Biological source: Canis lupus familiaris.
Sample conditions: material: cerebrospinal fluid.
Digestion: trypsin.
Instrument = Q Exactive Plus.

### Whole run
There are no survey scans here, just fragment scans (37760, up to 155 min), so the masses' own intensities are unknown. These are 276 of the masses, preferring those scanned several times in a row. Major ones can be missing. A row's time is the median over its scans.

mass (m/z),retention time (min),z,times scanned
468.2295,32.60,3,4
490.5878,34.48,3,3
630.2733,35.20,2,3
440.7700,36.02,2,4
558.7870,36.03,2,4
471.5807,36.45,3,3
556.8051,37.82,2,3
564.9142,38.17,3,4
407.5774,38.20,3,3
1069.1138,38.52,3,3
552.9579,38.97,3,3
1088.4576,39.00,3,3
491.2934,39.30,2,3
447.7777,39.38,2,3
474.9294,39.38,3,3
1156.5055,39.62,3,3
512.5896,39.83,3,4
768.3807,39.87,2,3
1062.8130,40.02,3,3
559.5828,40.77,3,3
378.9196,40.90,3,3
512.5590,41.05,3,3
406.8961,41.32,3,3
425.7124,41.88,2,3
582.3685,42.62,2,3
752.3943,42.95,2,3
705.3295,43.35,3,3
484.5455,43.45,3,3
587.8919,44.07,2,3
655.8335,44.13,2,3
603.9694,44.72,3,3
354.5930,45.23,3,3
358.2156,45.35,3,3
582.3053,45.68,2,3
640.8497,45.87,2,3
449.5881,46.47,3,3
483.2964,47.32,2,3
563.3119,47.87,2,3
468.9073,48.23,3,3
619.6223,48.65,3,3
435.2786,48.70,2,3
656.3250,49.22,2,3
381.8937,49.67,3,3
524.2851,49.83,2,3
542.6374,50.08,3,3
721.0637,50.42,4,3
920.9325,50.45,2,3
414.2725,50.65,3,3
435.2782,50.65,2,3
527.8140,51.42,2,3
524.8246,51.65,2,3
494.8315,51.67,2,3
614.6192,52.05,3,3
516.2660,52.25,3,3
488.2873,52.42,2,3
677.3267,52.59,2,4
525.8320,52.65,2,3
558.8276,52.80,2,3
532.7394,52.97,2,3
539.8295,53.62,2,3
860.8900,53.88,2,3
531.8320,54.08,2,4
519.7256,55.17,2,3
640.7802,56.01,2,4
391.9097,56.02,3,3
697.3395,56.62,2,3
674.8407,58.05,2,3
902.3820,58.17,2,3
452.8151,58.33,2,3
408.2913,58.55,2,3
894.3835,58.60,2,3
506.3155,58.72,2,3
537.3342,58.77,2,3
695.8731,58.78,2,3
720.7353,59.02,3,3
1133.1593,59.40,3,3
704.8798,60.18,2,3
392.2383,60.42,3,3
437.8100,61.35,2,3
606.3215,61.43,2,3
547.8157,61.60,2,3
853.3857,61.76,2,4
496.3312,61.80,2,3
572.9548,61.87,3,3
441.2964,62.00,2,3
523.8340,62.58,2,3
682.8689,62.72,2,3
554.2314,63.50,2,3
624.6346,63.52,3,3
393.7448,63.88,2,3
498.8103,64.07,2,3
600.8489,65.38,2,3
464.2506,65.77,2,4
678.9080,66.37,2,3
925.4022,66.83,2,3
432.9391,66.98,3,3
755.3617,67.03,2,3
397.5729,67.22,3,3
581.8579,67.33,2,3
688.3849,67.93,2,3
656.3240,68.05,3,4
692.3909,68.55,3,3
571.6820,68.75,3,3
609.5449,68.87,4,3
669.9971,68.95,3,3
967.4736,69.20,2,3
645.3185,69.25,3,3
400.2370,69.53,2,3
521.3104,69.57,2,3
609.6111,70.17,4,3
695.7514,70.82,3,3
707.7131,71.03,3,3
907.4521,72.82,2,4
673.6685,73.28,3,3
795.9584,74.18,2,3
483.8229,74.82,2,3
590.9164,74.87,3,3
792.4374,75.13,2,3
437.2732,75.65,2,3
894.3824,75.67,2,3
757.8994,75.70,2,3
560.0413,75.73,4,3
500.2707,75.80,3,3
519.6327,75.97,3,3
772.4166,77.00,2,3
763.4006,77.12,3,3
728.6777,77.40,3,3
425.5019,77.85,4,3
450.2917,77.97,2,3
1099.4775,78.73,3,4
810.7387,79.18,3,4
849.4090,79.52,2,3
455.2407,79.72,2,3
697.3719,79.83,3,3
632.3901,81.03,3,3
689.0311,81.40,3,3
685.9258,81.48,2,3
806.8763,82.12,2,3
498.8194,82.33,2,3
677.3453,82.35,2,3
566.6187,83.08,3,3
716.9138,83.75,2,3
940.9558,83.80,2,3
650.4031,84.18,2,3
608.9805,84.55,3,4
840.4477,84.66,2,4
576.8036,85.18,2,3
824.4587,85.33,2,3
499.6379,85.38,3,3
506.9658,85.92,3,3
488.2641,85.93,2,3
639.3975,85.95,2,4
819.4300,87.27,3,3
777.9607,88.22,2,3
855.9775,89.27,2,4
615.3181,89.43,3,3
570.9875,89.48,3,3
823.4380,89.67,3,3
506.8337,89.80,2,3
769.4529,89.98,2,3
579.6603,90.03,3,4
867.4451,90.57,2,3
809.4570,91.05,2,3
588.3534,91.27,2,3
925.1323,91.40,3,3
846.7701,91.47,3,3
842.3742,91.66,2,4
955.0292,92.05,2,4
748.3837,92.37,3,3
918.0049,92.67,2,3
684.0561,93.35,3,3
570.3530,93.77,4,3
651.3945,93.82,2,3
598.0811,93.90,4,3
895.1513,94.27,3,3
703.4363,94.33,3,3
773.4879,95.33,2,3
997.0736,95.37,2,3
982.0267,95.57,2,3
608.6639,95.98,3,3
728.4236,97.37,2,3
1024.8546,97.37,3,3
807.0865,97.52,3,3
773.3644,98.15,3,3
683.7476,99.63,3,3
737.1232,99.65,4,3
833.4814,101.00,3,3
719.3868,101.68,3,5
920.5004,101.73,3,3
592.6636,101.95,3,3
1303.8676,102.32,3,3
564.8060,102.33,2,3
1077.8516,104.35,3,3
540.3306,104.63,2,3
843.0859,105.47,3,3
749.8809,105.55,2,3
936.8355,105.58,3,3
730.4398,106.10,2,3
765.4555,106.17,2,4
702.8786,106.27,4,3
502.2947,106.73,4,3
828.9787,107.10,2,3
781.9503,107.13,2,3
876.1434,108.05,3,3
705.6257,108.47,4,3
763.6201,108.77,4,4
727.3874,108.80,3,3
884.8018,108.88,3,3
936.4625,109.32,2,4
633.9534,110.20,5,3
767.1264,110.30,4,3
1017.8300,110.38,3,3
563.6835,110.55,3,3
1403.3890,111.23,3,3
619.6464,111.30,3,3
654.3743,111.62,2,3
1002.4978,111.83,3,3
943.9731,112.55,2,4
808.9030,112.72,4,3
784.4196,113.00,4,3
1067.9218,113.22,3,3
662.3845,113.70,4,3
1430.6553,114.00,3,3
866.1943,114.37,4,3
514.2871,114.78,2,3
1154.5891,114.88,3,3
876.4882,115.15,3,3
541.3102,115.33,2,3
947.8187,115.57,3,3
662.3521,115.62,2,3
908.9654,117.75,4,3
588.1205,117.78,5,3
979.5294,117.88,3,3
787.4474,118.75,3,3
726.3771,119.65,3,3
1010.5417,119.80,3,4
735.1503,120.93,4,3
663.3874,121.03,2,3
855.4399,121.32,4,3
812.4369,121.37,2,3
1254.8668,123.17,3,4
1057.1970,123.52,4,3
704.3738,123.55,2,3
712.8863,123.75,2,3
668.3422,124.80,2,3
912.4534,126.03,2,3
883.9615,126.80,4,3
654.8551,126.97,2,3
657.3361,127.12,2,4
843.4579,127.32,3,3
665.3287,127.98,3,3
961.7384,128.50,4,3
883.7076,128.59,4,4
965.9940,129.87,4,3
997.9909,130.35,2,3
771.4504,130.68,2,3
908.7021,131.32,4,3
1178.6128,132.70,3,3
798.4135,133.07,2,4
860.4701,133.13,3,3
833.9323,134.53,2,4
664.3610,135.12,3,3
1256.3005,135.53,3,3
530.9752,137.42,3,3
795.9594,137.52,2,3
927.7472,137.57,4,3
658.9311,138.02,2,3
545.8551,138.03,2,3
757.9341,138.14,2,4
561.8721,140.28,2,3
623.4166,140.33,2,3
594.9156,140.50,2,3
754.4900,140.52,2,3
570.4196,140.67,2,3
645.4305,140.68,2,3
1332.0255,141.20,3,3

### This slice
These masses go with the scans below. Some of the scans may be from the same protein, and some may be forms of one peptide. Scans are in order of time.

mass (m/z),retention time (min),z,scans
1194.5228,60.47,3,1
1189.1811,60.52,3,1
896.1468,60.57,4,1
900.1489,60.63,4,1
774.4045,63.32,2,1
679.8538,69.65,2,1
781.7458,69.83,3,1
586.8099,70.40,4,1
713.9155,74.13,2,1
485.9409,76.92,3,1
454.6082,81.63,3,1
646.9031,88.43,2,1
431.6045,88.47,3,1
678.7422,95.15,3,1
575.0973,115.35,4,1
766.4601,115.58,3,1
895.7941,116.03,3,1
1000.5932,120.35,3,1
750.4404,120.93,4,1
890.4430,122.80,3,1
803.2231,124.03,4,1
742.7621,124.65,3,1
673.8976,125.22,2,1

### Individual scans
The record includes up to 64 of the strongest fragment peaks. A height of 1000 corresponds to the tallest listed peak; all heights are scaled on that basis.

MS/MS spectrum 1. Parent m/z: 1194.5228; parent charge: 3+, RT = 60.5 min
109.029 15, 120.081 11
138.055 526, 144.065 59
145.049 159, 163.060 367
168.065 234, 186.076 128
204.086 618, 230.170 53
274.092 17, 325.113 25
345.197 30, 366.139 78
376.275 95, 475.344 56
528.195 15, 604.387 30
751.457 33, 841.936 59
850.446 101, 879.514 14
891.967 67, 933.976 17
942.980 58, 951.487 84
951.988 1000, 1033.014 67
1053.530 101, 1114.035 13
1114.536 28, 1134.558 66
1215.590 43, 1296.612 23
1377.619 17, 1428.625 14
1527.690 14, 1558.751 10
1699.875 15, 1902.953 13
Peak labels: 120.081 -> Imm-F, 138.055 -> ox HexNAc fragment, 144.065 -> ox HexNAc fragment, 168.065 -> ox HexNAc-2H2O, 186.076 -> ox HexNAc-H2O, 204.086 -> ox HexNAc, 230.170 -> whole tag, 274.092 -> ox NeuAc-H2O, 345.197 -> b1, 366.139 -> ox HexHexNAc, 376.275 -> y1, 475.344 -> y2, 528.195 -> ox Hex2HexNAc, 604.387 -> y3, 751.457 -> y4, 850.446 -> Y0^2, 879.514 -> y5, 951.988 -> Y1^2, 1053.530 -> Y2^2, 1134.558 -> Y3^2, 1215.590 -> Y4^2, 1296.612 -> Y5^2
Leading candidate: [TMT6plex]-DSNSSTQFEVK[TMT6plex] with an N-glycan of about 1882 Da, composition not settled, probability 0.90

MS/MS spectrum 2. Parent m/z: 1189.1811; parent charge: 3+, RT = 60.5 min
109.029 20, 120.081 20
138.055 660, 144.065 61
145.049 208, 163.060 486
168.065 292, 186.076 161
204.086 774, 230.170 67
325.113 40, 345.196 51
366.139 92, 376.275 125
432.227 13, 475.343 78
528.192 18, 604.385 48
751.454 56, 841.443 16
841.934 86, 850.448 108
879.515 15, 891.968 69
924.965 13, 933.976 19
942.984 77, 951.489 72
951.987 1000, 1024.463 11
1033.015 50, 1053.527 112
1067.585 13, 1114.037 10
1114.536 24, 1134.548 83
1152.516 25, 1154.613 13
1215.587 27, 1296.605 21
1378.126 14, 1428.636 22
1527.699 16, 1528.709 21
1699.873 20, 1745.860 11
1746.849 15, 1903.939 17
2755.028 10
Peak labels: 120.081 -> Imm-F, 138.055 -> ox HexNAc fragment, 144.065 -> ox HexNAc fragment, 168.065 -> ox HexNAc-2H2O, 186.076 -> ox HexNAc-H2O, 204.086 -> ox HexNAc, 230.170 -> whole tag, 345.196 -> b1, 366.139 -> ox HexHexNAc, 376.275 -> y1, 432.227 -> b2, 475.343 -> y2, 528.192 -> ox Hex2HexNAc, 604.385 -> y3, 751.454 -> y4, 850.448 -> Y0^2, 879.515 -> y5, 951.987 -> Y1^2, 1053.527 -> Y2^2, 1067.585 -> y7, 1134.548 -> Y3^2, 1154.613 -> y8, 1215.587 -> Y4^2, 1296.605 -> Y5^2, 1699.873 -> Y0
Leading candidate: [TMT6plex]-DSN[Glycan:HexNAc2Hex9]SSTQFEVK[TMT6plex] with an M+1 precursor, probability 0.90

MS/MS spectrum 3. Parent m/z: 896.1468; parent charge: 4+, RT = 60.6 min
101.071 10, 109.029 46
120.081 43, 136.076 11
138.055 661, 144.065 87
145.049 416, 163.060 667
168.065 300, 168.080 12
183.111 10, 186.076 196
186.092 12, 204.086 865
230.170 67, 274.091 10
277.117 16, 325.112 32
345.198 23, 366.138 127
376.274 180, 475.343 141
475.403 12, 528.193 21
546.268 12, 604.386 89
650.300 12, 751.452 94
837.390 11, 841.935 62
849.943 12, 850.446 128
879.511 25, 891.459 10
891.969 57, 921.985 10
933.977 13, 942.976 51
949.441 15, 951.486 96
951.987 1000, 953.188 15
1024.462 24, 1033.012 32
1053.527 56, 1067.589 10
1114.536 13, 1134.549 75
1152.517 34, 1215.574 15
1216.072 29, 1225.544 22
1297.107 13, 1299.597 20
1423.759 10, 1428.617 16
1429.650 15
Peak labels: 101.071 -> Imm-Q, 120.081 -> Imm-F, 138.055 -> ox HexNAc fragment, 144.065 -> ox HexNAc fragment, 168.065 -> ox HexNAc-2H2O, 186.076 -> ox HexNAc-H2O, 204.086 -> ox HexNAc, 230.170 -> whole tag, 274.091 -> ox NeuAc-H2O, 277.117 -> internal-FE, 345.198 -> b1, 366.138 -> ox HexHexNAc, 376.274 -> y1, 475.343 -> y2, 528.193 -> ox Hex2HexNAc, 546.268 -> b3, 604.386 -> y3, 751.452 -> y4, 850.446 -> Y0^2, 879.511 -> y5, 949.441 -> b7, 951.987 -> Y1^2, 1053.527 -> Y2^2, 1067.589 -> y7, 1134.549 -> Y3^2, 1215.574 -> Y4^2, 1216.072 -> Y4^2+i, 1225.544 -> b9
Leading candidate: [TMT6plex]-DSNSSTQFEVK[TMT6plex], glycosylated (about 1882 Da of glycan, composition uncertain), probability 0.90

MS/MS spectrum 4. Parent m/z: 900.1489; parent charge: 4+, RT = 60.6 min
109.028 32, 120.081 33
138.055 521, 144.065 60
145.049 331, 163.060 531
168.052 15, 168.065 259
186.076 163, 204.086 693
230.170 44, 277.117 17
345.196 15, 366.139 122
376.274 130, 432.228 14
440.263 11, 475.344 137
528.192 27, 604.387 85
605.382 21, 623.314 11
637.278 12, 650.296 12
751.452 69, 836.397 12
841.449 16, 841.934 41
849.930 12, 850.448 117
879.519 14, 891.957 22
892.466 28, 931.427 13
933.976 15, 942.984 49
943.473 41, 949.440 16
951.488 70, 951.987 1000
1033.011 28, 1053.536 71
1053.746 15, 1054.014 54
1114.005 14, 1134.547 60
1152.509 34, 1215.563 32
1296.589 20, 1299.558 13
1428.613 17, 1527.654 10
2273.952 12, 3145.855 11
Peak labels: 120.081 -> Imm-F, 138.055 -> ox HexNAc fragment, 144.065 -> ox HexNAc fragment, 168.065 -> ox HexNAc-2H2O, 186.076 -> ox HexNAc-H2O, 204.086 -> ox HexNAc, 230.170 -> whole tag, 277.117 -> internal-FE, 345.196 -> b1, 366.139 -> ox HexHexNAc, 376.274 -> y1, 432.228 -> b2, 440.263 -> y5^2, 475.344 -> y2, 528.192 -> ox Hex2HexNAc, 604.387 -> y3, 751.452 -> y4, 850.448 -> Y0^2, 879.519 -> y5, 931.427 -> b7-H2O, 949.440 -> b7, 951.987 -> Y1^2, 1053.536 -> Y2^2, 1134.547 -> Y3^2, 1215.563 -> Y4^2, 1296.589 -> Y5^2
Leading candidate: [TMT6plex]-DSNSSTQFEVK[TMT6plex] plus an N-glycan near 1898 Da; its composition is open, probability 0.90

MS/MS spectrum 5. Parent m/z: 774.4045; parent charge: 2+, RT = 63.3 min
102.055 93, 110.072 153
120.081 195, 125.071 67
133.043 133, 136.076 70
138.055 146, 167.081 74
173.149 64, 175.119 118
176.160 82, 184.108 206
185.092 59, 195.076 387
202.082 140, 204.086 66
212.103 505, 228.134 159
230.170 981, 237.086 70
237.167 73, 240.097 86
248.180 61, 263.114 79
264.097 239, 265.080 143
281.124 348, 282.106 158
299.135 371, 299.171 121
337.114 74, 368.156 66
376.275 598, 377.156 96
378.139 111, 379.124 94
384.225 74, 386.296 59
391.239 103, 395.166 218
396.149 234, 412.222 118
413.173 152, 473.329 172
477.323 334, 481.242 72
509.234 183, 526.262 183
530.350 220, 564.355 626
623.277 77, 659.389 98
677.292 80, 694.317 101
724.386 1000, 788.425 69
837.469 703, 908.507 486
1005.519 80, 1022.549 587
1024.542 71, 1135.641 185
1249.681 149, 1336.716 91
Peak labels: 133.043 -> Imm-C(cam), 167.081 -> internal-PS-H2O, 184.108 -> a2, 185.092 -> internal-PS, 195.076 -> b2-NH3, 202.082 -> internal-SN, 212.103 -> b2, 228.134 -> internal-NL, 230.170 -> whole tag, 281.124 -> b3-H2O, 282.106 -> b3-NH3, 299.135 -> b3, 299.171 -> internal-LNA, 376.275 -> y1, 395.166 -> b4-H2O, 396.149 -> b4-NH3, 412.222 -> internal-PSNL, 477.323 -> y2, 509.234 -> b5-NH3, 526.262 -> b5, 564.355 -> y3, 623.277 -> b6-NH3, 694.317 -> b7-NH3, 724.386 -> y4, 837.469 -> y5, 908.507 -> y6, 1005.519 -> y7-NH3, 1022.549 -> y7, 1135.641 -> y8, 1249.681 -> y9, 1336.716 -> y10
Leading candidate: NPSNLNALC[Carbamidomethyl]STK[TMT6plex], probability 0.99

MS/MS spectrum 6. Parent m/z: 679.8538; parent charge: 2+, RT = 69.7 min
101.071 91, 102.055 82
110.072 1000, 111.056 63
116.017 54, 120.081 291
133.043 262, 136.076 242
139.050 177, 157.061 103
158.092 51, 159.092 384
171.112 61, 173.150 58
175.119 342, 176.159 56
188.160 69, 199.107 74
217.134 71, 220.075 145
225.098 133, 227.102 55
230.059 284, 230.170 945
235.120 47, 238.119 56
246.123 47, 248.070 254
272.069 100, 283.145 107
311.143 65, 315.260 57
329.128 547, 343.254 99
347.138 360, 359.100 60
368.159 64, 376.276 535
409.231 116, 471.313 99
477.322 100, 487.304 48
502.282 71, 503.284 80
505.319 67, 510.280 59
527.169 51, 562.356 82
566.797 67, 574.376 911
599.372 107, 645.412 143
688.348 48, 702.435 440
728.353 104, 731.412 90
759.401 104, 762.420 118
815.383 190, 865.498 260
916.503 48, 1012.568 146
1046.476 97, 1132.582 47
Peak labels: 120.081 -> Imm-F, 133.043 -> a1, 136.076 -> Imm-Y, 171.112 -> internal-PT-CO, 199.107 -> internal-PT, 220.075 -> a2, 230.059 -> b2-H2O, 230.170 -> whole tag, 248.070 -> b2, 329.128 -> b3-H2O, 347.138 -> b3, 368.159 -> internal-FYG, 376.276 -> y1, 477.322 -> y2, 574.376 -> y3, 645.412 -> y4, 702.435 -> y5, 865.498 -> y6, 1012.568 -> y7
Leading candidate: C[Carbamidomethyl]SVFYGAPTK[TMT6plex], probability 0.99

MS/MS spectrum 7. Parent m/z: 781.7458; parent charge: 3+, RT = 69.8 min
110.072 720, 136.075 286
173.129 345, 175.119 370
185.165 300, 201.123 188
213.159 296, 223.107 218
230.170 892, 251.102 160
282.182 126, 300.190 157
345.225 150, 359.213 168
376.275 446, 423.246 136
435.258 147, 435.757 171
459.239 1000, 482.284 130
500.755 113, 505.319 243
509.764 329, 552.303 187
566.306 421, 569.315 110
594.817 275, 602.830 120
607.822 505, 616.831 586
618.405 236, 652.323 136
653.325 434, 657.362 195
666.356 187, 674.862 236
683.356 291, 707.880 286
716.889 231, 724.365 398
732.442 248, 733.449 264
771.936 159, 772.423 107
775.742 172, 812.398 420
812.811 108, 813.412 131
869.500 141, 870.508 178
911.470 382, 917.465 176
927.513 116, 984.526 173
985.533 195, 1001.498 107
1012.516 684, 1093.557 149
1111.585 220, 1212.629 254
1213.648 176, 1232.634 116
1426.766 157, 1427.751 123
Peak labels: 110.072 -> Imm-H, 173.129 -> internal-TV-CO, 175.119 -> y1, 201.123 -> internal-TV, 230.170 -> whole tag, 282.182 -> internal-VTV-H2O, 300.190 -> internal-VTV, 345.225 -> y3, 459.239 -> b6^2, 482.284 -> y4, 500.755 -> b7-H2O^2, 509.764 -> b7^2, 566.306 -> b8^2, 569.315 -> y5, 607.822 -> b9-H2O^2, 616.831 -> b9^2, 657.362 -> b10-H2O^2, 666.356 -> b10^2, 683.356 -> y6, 707.880 -> b11-H2O^2, 716.889 -> b11^2, 775.742 -> precursor-H2O^3, 812.398 -> y7, 813.412 -> y15-NH3^2, 911.470 -> y8, 917.465 -> b6, 1001.498 -> b7-NH3, 1012.516 -> y9, 1111.585 -> y10, 1212.629 -> y11, 1426.766 -> y13
Leading candidate: [TMT6plex]-MRPSTDTLTVTVENSHGLR, probability 0.99

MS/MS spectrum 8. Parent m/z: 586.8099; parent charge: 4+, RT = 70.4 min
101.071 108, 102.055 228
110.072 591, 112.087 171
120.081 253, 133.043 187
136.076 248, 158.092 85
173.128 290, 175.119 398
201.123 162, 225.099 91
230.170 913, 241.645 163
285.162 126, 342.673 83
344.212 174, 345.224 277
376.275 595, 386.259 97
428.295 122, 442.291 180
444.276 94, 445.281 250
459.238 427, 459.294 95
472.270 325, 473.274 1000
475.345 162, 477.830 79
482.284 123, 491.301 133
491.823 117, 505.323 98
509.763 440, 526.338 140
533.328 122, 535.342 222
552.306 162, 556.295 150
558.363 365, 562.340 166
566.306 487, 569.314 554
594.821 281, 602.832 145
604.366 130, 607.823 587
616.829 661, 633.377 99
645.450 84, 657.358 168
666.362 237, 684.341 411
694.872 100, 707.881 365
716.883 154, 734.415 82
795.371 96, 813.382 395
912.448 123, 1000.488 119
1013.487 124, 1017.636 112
Against scan 7, this peptide measures about 0.99 Da heavier. The peaks in common include scan 7's b8^2, b9^2, b10^2, b11^2, y1, y3, y4 and y5. Shifted by that mass: that scan's y6 to 684.341, y7 to 813.382, y8 to 912.448.
Peak labels: 102.055 -> Imm-E, 110.072 -> Imm-H, 112.087 -> Imm-R-NH3, 158.092 -> y1-NH3, 173.128 -> internal-TV-CO, 175.119 -> y1, 201.123 -> internal-TV, 225.099 -> internal-SH, 230.170 -> whole tag, 241.645 -> y4^2, 285.162 -> y5^2, 342.673 -> y6^2, 345.224 -> y3, 459.238 -> b6^2, 482.284 -> y4, 509.763 -> b7^2, 566.306 -> b8^2, 569.314 -> y5, 607.823 -> b9-H2O^2, 616.829 -> b9^2, 657.358 -> b10-H2O^2, 666.362 -> b10^2, 684.341 -> y6, 707.881 -> b11-H2O^2, 716.883 -> b11^2, 795.371 -> y7-H2O, 813.382 -> y7, 912.448 -> y8, 1000.488 -> b16^2, 1013.487 -> y9
Leading candidate: [TMT6plex]-MRPSTDTLTVTVEN[Deamidated]SHGLR, probability 0.99

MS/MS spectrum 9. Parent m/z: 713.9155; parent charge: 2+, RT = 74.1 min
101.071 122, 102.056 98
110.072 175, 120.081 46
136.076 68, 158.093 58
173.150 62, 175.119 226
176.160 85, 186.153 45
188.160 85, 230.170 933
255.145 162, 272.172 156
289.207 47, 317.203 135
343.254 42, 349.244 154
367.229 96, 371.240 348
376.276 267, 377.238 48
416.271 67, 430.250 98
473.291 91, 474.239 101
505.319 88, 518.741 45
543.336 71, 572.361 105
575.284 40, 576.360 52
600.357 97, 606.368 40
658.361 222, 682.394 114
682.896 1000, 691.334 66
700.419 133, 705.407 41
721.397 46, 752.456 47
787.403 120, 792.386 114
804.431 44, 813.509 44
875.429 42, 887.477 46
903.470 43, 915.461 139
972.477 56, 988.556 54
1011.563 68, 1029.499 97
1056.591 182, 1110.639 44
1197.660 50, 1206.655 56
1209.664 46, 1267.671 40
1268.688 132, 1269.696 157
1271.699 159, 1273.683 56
Peak labels: 101.071 -> Imm-Q, 158.093 -> y1-NH3, 175.119 -> y1, 230.170 -> whole tag, 255.145 -> y2-NH3, 272.172 -> y2, 289.207 -> a1, 317.203 -> b1, 371.240 -> y3, 416.271 -> b2, 473.291 -> b3, 572.361 -> b4, 700.419 -> b5, 705.407 -> precursor-NH3^2, 813.509 -> b6, 1011.563 -> y9, 1056.591 -> b8
Leading candidate: [TMT6plex]-SVGVQLQDVPR, probability 0.99

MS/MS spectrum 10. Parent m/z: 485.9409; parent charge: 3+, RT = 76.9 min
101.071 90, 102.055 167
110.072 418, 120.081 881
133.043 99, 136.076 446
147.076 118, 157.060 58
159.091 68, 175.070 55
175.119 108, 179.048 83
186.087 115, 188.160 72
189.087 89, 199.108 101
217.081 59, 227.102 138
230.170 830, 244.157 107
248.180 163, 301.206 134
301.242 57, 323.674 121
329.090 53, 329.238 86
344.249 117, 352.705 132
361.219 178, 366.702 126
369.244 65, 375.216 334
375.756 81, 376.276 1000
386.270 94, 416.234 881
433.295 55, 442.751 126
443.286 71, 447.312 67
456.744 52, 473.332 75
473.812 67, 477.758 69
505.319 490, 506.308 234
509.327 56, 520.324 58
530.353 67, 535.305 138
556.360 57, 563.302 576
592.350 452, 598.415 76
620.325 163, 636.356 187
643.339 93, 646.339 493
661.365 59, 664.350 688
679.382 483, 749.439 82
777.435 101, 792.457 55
Peak labels: 102.055 -> Imm-E, 120.081 -> Imm-F, 147.076 -> internal-SS-CO, 157.060 -> internal-SS-H2O, 175.070 -> internal-SS, 189.087 -> internal-SE-CO, 217.081 -> internal-SE, 230.170 -> whole tag, 244.157 -> y2-H2O^2, 301.206 -> b1, 376.276 -> y1, 416.234 -> b2, 505.319 -> y2, 535.305 -> a3, 563.302 -> b3, 592.350 -> y3, 636.356 -> a4, 646.339 -> b4-H2O, 661.365 -> y4-H2O, 664.350 -> b4, 679.382 -> y4, 749.439 -> a5, 777.435 -> b5
Leading candidate: [TMT6plex]-ADFTLSSEK[TMT6plex], probability 0.99

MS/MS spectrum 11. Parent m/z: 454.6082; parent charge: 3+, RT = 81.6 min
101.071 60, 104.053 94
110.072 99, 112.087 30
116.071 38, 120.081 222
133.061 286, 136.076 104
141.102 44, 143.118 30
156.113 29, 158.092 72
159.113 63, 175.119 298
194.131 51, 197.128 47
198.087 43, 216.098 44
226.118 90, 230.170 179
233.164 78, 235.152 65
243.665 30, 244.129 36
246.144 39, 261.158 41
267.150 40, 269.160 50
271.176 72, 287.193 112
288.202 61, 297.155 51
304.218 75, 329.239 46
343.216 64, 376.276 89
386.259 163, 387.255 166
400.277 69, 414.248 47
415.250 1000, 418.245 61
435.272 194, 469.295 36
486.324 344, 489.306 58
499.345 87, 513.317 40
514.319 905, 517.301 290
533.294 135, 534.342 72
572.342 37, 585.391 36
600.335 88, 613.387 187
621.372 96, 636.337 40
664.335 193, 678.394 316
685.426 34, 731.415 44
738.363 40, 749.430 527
Peak labels: 101.071 -> Imm-Q, 112.087 -> Imm-R-NH3, 120.081 -> Imm-F, 158.092 -> y1-NH3, 175.119 -> y1, 198.087 -> internal-AGS-H2O, 216.098 -> internal-AGS, 226.118 -> internal-GSV-H2O, 230.170 -> whole tag, 233.164 -> internal-FL-CO, 244.129 -> internal-GSV, 261.158 -> internal-FL, 271.176 -> y2-NH3, 287.193 -> b1, 288.202 -> y2, 387.255 -> a2, 415.250 -> b2, 418.245 -> y3-NH3, 435.272 -> y3, 486.324 -> a3, 514.319 -> b3, 534.342 -> y4, 585.391 -> a4, 613.387 -> b4, 621.372 -> y5, 678.394 -> y6, 731.415 -> y7-H2O, 749.430 -> y7
Leading candidate: [TMT6plex]-GQVVAGSVFLR, probability 0.99

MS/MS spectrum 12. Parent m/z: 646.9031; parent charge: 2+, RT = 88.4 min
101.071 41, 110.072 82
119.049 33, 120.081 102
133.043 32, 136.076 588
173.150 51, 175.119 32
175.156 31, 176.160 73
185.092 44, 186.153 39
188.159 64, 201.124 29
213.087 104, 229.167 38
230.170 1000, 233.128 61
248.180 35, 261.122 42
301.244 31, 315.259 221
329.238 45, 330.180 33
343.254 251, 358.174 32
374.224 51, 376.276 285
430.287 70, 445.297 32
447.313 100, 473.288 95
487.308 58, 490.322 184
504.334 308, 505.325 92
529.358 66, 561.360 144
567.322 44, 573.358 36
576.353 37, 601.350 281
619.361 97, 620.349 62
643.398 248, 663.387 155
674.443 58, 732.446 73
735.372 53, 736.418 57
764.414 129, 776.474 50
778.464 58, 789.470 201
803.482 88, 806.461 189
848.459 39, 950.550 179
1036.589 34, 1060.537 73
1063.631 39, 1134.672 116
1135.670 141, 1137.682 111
Peak labels: 101.071 -> Imm-Q, 120.081 -> Imm-F, 230.170 -> whole tag, 315.259 -> a1, 343.254 -> b1, 376.276 -> y1, 487.308 -> y2-NH3, 490.322 -> b2, 504.334 -> y2, 561.360 -> b3, 601.350 -> y3-H2O, 619.361 -> y3, 674.443 -> b4, 732.446 -> y4, 789.470 -> b5, 803.482 -> y5, 950.550 -> y6
Leading candidate: [TMT6plex]-IFALDQK[TMT6plex], probability 0.99
Probably co-isolated: [TMT6plex]-GSVQYLPDLDDEK[TMT6plex] (3+), giving 374.224 -> b2, 473.288 -> b3, 620.349 -> y3, 735.372 -> y4, 764.414 -> b5, 848.459 -> y5, 1060.537 -> y7

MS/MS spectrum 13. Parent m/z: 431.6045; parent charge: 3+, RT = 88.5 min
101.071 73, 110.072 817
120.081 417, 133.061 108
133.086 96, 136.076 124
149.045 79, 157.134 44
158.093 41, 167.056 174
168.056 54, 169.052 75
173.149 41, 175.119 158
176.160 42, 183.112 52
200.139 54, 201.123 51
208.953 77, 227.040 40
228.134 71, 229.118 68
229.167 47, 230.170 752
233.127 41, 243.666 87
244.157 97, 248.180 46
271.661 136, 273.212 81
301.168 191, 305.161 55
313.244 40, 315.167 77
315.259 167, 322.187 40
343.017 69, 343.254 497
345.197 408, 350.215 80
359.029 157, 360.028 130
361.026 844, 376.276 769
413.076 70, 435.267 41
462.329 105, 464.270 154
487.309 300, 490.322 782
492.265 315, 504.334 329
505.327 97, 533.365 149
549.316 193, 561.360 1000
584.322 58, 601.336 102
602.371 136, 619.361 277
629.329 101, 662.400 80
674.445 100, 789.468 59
The same neutral mass as scan 12, in a different charge state and at about the same time. Recurring here: that scan's b1, b2, b3, b4, b5, y1, y2 and y3.
Peak labels: 101.071 -> Imm-Q, 120.081 -> Imm-F, 201.123 -> internal-LD-CO, 229.118 -> internal-LD, 230.170 -> whole tag, 244.157 -> y2-NH3^2, 315.259 -> a1, 343.254 -> b1, 376.276 -> y1, 462.329 -> a2, 487.309 -> y2-NH3, 490.322 -> b2, 504.334 -> y2, 533.365 -> a3, 561.360 -> b3, 619.361 -> y3, 674.445 -> b4, 789.468 -> b5
Leading candidate: [TMT6plex]-IFALDQK[TMT6plex], probability 0.98

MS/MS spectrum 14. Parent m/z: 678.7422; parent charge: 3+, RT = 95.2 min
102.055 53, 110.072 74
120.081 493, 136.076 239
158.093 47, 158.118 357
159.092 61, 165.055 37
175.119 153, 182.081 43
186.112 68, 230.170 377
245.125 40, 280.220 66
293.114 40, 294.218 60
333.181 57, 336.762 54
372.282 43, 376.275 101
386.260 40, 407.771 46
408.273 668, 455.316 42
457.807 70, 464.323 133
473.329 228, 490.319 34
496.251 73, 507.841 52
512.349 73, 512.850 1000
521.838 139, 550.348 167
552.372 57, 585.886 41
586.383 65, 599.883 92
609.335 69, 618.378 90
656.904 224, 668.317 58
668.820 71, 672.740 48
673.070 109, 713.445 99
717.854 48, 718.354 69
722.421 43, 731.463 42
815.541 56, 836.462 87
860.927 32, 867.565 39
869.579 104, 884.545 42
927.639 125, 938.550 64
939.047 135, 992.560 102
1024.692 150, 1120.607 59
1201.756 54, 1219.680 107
Peak labels: 120.081 -> Imm-F, 158.093 -> y1-NH3, 175.119 -> y1, 230.170 -> whole tag, 245.125 -> y2-NH3, 294.218 -> b1^2, 408.273 -> b3^2, 457.807 -> b4^2, 496.251 -> y4, 521.838 -> b5^2, 550.348 -> b6^2, 599.883 -> b7^2, 609.335 -> y5, 656.904 -> b8^2, 672.740 -> precursor-H2O^3, 673.070 -> precursor-NH3^3, 713.445 -> b9^2, 722.421 -> y6, 815.541 -> b3, 836.462 -> y7, 992.560 -> y9, 1120.607 -> y10, 1219.680 -> y11
Leading candidate: [TMT6plex]-K[TMT6plex]IDVQGVNLLFSSR, probability 0.99

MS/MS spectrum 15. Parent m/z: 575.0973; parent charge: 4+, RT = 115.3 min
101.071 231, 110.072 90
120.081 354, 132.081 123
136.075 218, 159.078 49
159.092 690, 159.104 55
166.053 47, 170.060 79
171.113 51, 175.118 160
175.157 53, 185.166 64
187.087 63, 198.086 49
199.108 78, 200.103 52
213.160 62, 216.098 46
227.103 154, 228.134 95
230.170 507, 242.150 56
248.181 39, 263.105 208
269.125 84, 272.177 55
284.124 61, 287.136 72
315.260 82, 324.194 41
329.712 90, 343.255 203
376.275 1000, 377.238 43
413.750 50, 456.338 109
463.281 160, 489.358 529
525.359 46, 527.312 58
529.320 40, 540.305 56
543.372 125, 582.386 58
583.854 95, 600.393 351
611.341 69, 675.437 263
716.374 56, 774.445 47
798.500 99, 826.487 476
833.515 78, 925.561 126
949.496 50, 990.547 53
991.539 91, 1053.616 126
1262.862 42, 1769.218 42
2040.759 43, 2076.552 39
Peak labels: 101.071 -> Imm-Q, 159.078 -> internal-SA, 159.092 -> Imm-W, 171.113 -> internal-VA, 185.166 -> internal-LV-CO, 198.086 -> internal-QS-H2O, 199.108 -> internal-PE-CO, 200.103 -> internal-AQ, 213.160 -> internal-LV, 216.098 -> internal-QS, 227.103 -> internal-PE, 228.134 -> internal-VQ, 230.170 -> whole tag, 242.150 -> internal-QL, 269.125 -> internal-AQS-H2O, 284.124 -> internal-GPE, 287.136 -> internal-AQS, 315.260 -> a1, 329.712 -> y3-NH3^2, 343.255 -> b1, 376.275 -> y1, 456.338 -> b2, 489.358 -> y2, 525.359 -> b3-H2O, 543.372 -> b3, 582.386 -> b4-H2O, 600.393 -> b4, 675.437 -> y3, 826.487 -> b6, 833.515 -> y5, 925.561 -> b7, 1053.616 -> b8
Leading candidate: [TMT6plex]-LLSGPEVQLVAQSAWLK[TMT6plex], probability 0.99

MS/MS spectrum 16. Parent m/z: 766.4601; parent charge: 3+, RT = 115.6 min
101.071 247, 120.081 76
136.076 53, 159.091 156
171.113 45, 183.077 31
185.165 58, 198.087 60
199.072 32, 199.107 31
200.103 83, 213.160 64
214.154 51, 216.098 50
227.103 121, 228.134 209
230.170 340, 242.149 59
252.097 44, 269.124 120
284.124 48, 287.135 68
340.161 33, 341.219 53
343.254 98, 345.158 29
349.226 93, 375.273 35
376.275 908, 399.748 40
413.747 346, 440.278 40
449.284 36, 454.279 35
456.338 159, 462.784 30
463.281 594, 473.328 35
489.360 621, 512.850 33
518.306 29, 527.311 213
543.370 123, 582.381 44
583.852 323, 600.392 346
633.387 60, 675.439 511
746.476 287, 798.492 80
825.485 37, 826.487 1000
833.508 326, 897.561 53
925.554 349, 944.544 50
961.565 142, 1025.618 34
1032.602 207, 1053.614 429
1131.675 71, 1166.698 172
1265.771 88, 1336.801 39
Same neutral mass as scan 15, at another charge and at about the same time. The peaks in common include scan 15's b4, b6, b7, b8, y1, y2, y3 and y5.
Peak labels: 101.071 -> Imm-Q, 159.091 -> Imm-W, 171.113 -> internal-VA, 185.165 -> internal-LV-CO, 198.087 -> internal-QS-H2O, 199.107 -> internal-PE-CO, 200.103 -> internal-AQ, 213.160 -> internal-LV, 214.154 -> internal-QL-CO, 216.098 -> internal-QS, 227.103 -> internal-PE, 228.134 -> internal-VQ, 230.170 -> whole tag, 242.149 -> internal-QL, 269.124 -> internal-AQS-H2O, 284.124 -> internal-GPE, 287.135 -> internal-AQS, 341.219 -> internal-VQL, 343.254 -> b1, 345.158 -> internal-SAW, 376.275 -> y1, 456.338 -> b2, 489.360 -> y2, 543.370 -> b3, 582.381 -> b4-H2O, 600.392 -> b4, 675.439 -> y3, 746.476 -> y4, 798.492 -> a6, 826.487 -> b6, 833.508 -> y5, 897.561 -> a7, 925.554 -> b7, 944.544 -> y6-NH3, 961.565 -> y6, 1025.618 -> a8, 1032.602 -> y7, 1053.614 -> b8, 1131.675 -> y8, 1166.698 -> b9, 1265.771 -> b10, 1336.801 -> b11
Leading candidate: [TMT6plex]-LLSGPEVQLVAQSAWLK[TMT6plex], probability 0.99

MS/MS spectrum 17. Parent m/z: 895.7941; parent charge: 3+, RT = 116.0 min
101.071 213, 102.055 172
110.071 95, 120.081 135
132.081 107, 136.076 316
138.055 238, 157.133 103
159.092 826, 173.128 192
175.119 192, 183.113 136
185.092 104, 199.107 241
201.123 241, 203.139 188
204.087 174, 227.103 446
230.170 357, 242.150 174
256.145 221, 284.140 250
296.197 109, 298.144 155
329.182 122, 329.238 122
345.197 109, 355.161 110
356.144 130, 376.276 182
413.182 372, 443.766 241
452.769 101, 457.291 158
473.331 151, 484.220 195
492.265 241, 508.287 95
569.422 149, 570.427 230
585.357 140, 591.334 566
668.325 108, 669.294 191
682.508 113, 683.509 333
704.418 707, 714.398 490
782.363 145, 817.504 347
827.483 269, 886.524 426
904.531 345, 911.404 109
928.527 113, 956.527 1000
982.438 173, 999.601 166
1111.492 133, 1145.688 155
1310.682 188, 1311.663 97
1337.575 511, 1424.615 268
Peak labels: 101.071 -> Imm-Q, 102.055 -> Imm-E, 120.081 -> Imm-F, 136.076 -> Imm-Y, 175.119 -> y1, 230.170 -> whole tag, 329.182 -> internal-SLQ, 345.197 -> b1, 356.144 -> internal-PEE, 492.265 -> b2, 508.287 -> y4, 591.334 -> b3, 668.325 -> y5, 669.294 -> y11^2, 704.418 -> b4, 782.363 -> y6, 817.504 -> b5, 886.524 -> b6-H2O, 904.531 -> b6, 911.404 -> y7, 982.438 -> y8, 999.601 -> b7-H2O, 1111.492 -> y9, 1145.688 -> b8, 1337.575 -> y11, 1424.615 -> y12
Leading candidate: [TMT6plex]-DFVLLSLQISPEEAENC[Carbamidomethyl]GLYR with an M+3 precursor, probability 0.99

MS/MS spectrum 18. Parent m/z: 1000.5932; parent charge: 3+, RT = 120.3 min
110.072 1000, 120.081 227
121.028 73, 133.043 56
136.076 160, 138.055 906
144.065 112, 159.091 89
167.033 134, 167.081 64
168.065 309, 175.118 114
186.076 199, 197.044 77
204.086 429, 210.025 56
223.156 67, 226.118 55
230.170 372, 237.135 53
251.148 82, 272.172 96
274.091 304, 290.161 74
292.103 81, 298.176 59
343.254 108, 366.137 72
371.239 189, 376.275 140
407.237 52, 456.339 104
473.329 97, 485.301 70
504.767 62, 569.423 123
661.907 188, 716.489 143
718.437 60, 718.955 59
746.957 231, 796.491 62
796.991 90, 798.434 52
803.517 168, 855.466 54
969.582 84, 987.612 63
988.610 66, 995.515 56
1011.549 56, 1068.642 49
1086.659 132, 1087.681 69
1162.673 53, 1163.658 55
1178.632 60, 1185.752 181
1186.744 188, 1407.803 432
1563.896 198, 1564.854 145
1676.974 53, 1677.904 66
Peak labels: 110.072 -> Imm-H, 120.081 -> Imm-F, 175.118 -> y1, 223.156 -> internal-HL-CO, 230.170 -> whole tag, 237.135 -> internal-VH, 251.148 -> internal-HL, 272.172 -> y2, 298.176 -> internal-PLS, 343.254 -> b1, 371.239 -> y3, 407.237 -> internal-VHLG, 456.339 -> b2, 569.423 -> b3, 661.907 -> b10^2, 716.489 -> b4, 718.437 -> b11^2, 746.957 -> b12^2, 796.491 -> b13^2, 796.991 -> b13^2+i, 803.517 -> b5, 855.466 -> y7, 969.582 -> b7-H2O, 987.612 -> b7, 988.610 -> b7+i, 1011.549 -> y9, 1086.659 -> b8, 1185.752 -> b9, 1407.803 -> y13, 1563.896 -> y15, 1676.974 -> y16
Leading candidate: [TMT6plex]-LLLFSPSVVHLGVPLSVGVQLQDVPR with an M+1 precursor, probability 0.99

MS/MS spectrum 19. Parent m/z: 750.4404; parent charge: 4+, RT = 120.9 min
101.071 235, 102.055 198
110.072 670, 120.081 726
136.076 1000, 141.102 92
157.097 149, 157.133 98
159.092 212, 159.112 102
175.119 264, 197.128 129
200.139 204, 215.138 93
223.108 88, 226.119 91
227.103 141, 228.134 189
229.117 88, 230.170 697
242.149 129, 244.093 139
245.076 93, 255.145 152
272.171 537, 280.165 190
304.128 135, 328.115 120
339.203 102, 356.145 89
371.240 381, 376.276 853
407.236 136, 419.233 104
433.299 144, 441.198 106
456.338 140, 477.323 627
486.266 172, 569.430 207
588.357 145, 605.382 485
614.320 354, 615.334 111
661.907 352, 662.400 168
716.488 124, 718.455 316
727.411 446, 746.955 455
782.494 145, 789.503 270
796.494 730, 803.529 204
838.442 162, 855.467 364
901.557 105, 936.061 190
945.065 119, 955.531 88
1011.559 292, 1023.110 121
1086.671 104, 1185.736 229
Relative to scan 9, the neutral mass is about 1571.92 Da heavier. Shared peaks include scan 9's y1, y2, y3 and y9.
Peak labels: 101.071 -> Imm-Q, 110.072 -> Imm-H, 120.081 -> Imm-F, 157.097 -> internal-GV, 175.119 -> y1, 197.128 -> internal-VP, 200.139 -> internal-VQ-CO, 228.134 -> internal-VQ, 230.170 -> whole tag, 242.149 -> internal-QL, 244.093 -> internal-QD, 255.145 -> y2-NH3, 272.171 -> y2, 371.240 -> y3, 419.233 -> y7-H2O^2, 456.338 -> b2, 486.266 -> y4, 569.430 -> b3, 614.320 -> y5, 661.907 -> b10^2, 716.488 -> b4, 718.455 -> b11^2, 727.411 -> y6, 746.955 -> b12^2, 796.494 -> b13^2, 803.529 -> b5, 838.442 -> y7-NH3, 855.467 -> y7, 901.557 -> b15^2, 936.061 -> b16-H2O^2, 945.065 -> b16^2, 1011.559 -> y9, 1023.110 -> b18^2, 1086.671 -> b8, 1185.736 -> b9
Leading candidate: [TMT6plex]-LLLFSPSVVHLGVPLSVGVQLQDVPR, probability 0.90

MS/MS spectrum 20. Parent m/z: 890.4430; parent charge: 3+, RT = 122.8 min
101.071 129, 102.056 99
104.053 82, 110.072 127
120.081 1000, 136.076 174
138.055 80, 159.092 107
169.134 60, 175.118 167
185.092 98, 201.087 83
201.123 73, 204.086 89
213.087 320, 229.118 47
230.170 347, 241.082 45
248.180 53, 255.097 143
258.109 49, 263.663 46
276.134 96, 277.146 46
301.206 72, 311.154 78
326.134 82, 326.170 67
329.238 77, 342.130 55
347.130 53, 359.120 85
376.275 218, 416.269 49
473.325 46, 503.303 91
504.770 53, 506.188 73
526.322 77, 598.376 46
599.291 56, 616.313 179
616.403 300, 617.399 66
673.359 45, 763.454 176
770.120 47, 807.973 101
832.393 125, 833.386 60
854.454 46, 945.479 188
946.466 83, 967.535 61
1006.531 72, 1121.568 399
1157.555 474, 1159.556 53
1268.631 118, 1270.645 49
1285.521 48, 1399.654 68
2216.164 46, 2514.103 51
Peak labels: 101.071 -> Imm-Q, 102.056 -> Imm-E, 104.053 -> Imm-M, 120.081 -> Imm-F, 159.092 -> Imm-W, 175.118 -> y1, 185.092 -> internal-PD-CO, 201.123 -> internal-SI, 213.087 -> internal-PD, 229.118 -> internal-DI, 230.170 -> whole tag, 276.134 -> internal-FQ, 326.170 -> internal-IPD, 329.238 -> b1, 359.120 -> internal-QDD, 416.269 -> b2, 503.303 -> b3, 506.188 -> internal-FQDD, 598.376 -> b4-H2O, 599.291 -> y5-NH3, 616.313 -> y5, 763.454 -> b5, 832.393 -> y7, 945.479 -> y8, 1006.531 -> b7, 1121.568 -> b8, 1157.555 -> y10, 1268.631 -> b9, 1270.645 -> y11
Leading candidate: [TMT6plex]-VSSIFQDDFMIPDISEPGTWR, probability 0.99

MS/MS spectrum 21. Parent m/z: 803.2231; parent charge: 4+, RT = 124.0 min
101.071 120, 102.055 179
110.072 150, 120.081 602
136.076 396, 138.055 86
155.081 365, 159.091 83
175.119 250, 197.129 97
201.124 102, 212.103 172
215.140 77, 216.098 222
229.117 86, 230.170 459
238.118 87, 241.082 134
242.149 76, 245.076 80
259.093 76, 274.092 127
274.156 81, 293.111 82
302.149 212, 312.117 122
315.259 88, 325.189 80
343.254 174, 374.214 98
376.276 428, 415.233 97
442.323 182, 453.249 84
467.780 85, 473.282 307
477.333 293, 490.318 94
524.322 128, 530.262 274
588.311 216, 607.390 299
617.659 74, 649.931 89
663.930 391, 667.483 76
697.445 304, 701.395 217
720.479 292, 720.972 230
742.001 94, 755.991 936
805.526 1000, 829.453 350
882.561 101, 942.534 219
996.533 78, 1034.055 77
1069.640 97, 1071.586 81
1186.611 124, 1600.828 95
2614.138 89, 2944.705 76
Peak labels: 101.071 -> Imm-Q, 102.055 -> Imm-E, 120.081 -> Imm-F, 136.076 -> Imm-Y, 155.081 -> internal-PG, 175.119 -> y1, 197.129 -> internal-VP, 201.124 -> internal-LD-CO, 229.117 -> internal-LD, 230.170 -> whole tag, 242.149 -> internal-IQ, 245.076 -> internal-DE, 302.149 -> internal-PGF, 315.259 -> a1, 325.189 -> internal-AVPG, 343.254 -> b1, 374.214 -> y3, 415.233 -> y7^2, 442.323 -> b2, 473.282 -> y4, 477.333 -> b5^2, 530.262 -> internal-PGFLD, 588.311 -> y5, 607.390 -> b7^2, 663.930 -> b8^2, 701.395 -> y6, 720.479 -> b9^2, 755.991 -> b10^2, 805.526 -> b11^2, 829.453 -> y7, 882.561 -> b13^2, 942.534 -> y8, 1071.586 -> y9, 1186.611 -> y10, 1600.828 -> y14
Leading candidate: [TMT6plex]-IVPGK[TMT6plex]PYILAVPGFLDEIQLDVQAR, probability 0.99

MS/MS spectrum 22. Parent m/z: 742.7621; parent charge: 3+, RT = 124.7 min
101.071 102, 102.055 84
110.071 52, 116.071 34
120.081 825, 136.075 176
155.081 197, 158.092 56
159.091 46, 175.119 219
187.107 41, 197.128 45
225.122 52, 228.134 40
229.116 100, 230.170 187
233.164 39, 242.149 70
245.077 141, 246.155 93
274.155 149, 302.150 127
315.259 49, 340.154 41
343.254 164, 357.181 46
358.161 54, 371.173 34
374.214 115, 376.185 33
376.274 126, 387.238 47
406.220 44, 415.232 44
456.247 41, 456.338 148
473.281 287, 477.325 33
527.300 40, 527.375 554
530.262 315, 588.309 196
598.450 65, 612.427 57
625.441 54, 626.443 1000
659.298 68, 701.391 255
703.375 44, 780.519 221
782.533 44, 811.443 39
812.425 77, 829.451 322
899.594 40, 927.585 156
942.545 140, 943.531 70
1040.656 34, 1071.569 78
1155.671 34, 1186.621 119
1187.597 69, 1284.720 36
Against scan 21, the neutral mass is about 983.60 Da lighter. Recurring here: scan 21's y3, y4, y5, y6, y7, y7^2, y8 and y9.
Peak labels: 101.071 -> Imm-Q, 102.055 -> Imm-E, 120.081 -> Imm-F, 155.081 -> internal-PG, 158.092 -> y1-NH3, 175.119 -> y1, 197.128 -> internal-VP, 228.134 -> internal-VQ, 229.116 -> internal-LD, 230.170 -> whole tag, 242.149 -> internal-IQ, 245.077 -> internal-DE, 246.155 -> y2, 302.150 -> internal-PGF, 315.259 -> a1, 343.254 -> b1, 358.161 -> internal-LDE, 374.214 -> y3, 376.185 -> internal-FLD, 406.220 -> y7-H2O^2, 415.232 -> y7^2, 456.247 -> internal-QLDV, 456.338 -> b2, 473.281 -> y4, 527.375 -> b3, 530.262 -> internal-PGFLD, 588.309 -> y5, 598.450 -> a4, 626.443 -> b4, 659.298 -> internal-PGFLDE, 701.391 -> y6, 780.519 -> b6, 811.443 -> y7-H2O, 812.425 -> y7-NH3, 829.451 -> y7, 899.594 -> a7, 927.585 -> b7, 942.545 -> y8, 1040.656 -> b8, 1071.569 -> y9
Leading candidate: [TMT6plex]-ILAVPGFLDEIQLDVQAR, probability 0.99

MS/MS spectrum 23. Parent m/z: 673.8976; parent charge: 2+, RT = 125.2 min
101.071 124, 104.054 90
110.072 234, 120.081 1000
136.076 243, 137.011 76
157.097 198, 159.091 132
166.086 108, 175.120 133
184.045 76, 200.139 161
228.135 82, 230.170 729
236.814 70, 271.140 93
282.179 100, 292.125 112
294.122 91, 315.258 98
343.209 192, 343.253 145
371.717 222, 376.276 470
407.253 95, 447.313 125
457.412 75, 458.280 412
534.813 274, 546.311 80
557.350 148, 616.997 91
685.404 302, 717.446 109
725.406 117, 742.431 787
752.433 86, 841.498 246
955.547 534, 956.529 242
Peak labels: 101.071 -> Imm-Q, 120.081 -> Imm-F, 157.097 -> internal-GV, 166.086 -> y1, 200.139 -> internal-VQ-CO, 228.135 -> internal-VQ, 230.170 -> whole tag, 271.140 -> internal-GVN, 315.258 -> a1, 343.253 -> b1, 458.280 -> b2, 557.350 -> b3, 685.404 -> b4, 725.406 -> b5-NH3, 742.431 -> b5, 841.498 -> b6, 955.547 -> b7
Leading candidate: [TMT6plex]-IDVQGVNLLF, probability 0.99

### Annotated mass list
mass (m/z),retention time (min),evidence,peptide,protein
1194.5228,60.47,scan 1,"[TMT6plex]-DSNSSTQFEVK[TMT6plex], glycosylated (about 1882 Da of glycan, composition uncertain)",C4a anaphylatoxin (A0A8P0PB17)
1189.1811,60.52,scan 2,[TMT6plex]-DSN[Glycan:HexNAc2Hex9]SSTQFEVK[TMT6plex] with an M+1 precursor,C4a anaphylatoxin (A0A8P0PB17)
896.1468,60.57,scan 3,"[TMT6plex]-DSNSSTQFEVK[TMT6plex] with an N-glycan of about 1882 Da, composition not settled",C4a anaphylatoxin (A0A8P0PB17)
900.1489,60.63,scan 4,"[TMT6plex]-DSNSSTQFEVK[TMT6plex] with an N-glycan of about 1898 Da, composition not settled",C4a anaphylatoxin (A0A8P0PB17)
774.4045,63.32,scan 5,NPSNLNALC[Carbamidomethyl]STK[TMT6plex],C4a anaphylatoxin (A0A8P0PB17)
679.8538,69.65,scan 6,C[Carbamidomethyl]SVFYGAPTK[TMT6plex],a variant or close relative of C4a anaphylatoxin (A0A8P0PB17)
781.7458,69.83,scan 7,[TMT6plex]-MRPSTDTLTVTVENSHGLR,C4a anaphylatoxin (A0A8P0PB17)
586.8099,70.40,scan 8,[TMT6plex]-MRPSTDTLTVTVEN[Deamidated]SHGLR,C4a anaphylatoxin (A0A8P0PB17)
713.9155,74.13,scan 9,[TMT6plex]-SVGVQLQDVPR,C4a anaphylatoxin (A0A8P0PB17)
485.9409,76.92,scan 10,[TMT6plex]-ADFTLSSEK[TMT6plex],C4a anaphylatoxin (A0A8P0PB17)
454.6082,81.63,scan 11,[TMT6plex]-GQVVAGSVFLR,C4a anaphylatoxin (A0A8P0PB17)
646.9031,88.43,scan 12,[TMT6plex]-IFALDQK[TMT6plex],C4a anaphylatoxin (A0A8P0PB17)
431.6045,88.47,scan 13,[TMT6plex]-IFALDQK[TMT6plex],C4a anaphylatoxin (A0A8P0PB17)
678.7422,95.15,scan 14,[TMT6plex]-K[TMT6plex]IDVQGVNLLFSSR,C4a anaphylatoxin (A0A8P0PB17)
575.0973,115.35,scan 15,[TMT6plex]-LLSGPEVQLVAQSAWLK[TMT6plex],C4a anaphylatoxin (A0A8P0PB17)
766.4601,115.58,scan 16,[TMT6plex]-LLSGPEVQLVAQSAWLK[TMT6plex],C4a anaphylatoxin (A0A8P0PB17)
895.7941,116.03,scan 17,[TMT6plex]-DFVLLSLQISPEEAENC[Carbamidomethyl]GLYR with an M+3 precursor,C4a anaphylatoxin (A0A8P0PB17)
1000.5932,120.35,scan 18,[TMT6plex]-LLLFSPSVVHLGVPLSVGVQLQDVPR with an M+1 precursor,C4a anaphylatoxin (A0A8P0PB17)
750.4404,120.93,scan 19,[TMT6plex]-LLLFSPSVVHLGVPLSVGVQLQDVPR,C4a anaphylatoxin (A0A8P0PB17)
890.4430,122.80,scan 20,[TMT6plex]-VSSIFQDDFMIPDISEPGTWR,C4a anaphylatoxin (A0A8P0PB17)
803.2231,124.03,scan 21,[TMT6plex]-IVPGK[TMT6plex]PYILAVPGFLDEIQLDVQAR,C4a anaphylatoxin (A0A8P0PB17)
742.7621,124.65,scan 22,[TMT6plex]-ILAVPGFLDEIQLDVQAR,C4a anaphylatoxin (A0A8P0PB17)
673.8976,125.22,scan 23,[TMT6plex]-IDVQGVNLLF,C4a anaphylatoxin (A0A8P0PB17)

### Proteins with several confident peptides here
- Scans 1, 2, 3, 4, 5, 6, 7, 8, 9, 10, 11, 12, 13, 14, 15, 16, 17, 18, 19, 20, 21, 22 and 23: 16 peptides of C4a anaphylatoxin (LOC481722, A0A8P0PB17) or of its close relatives.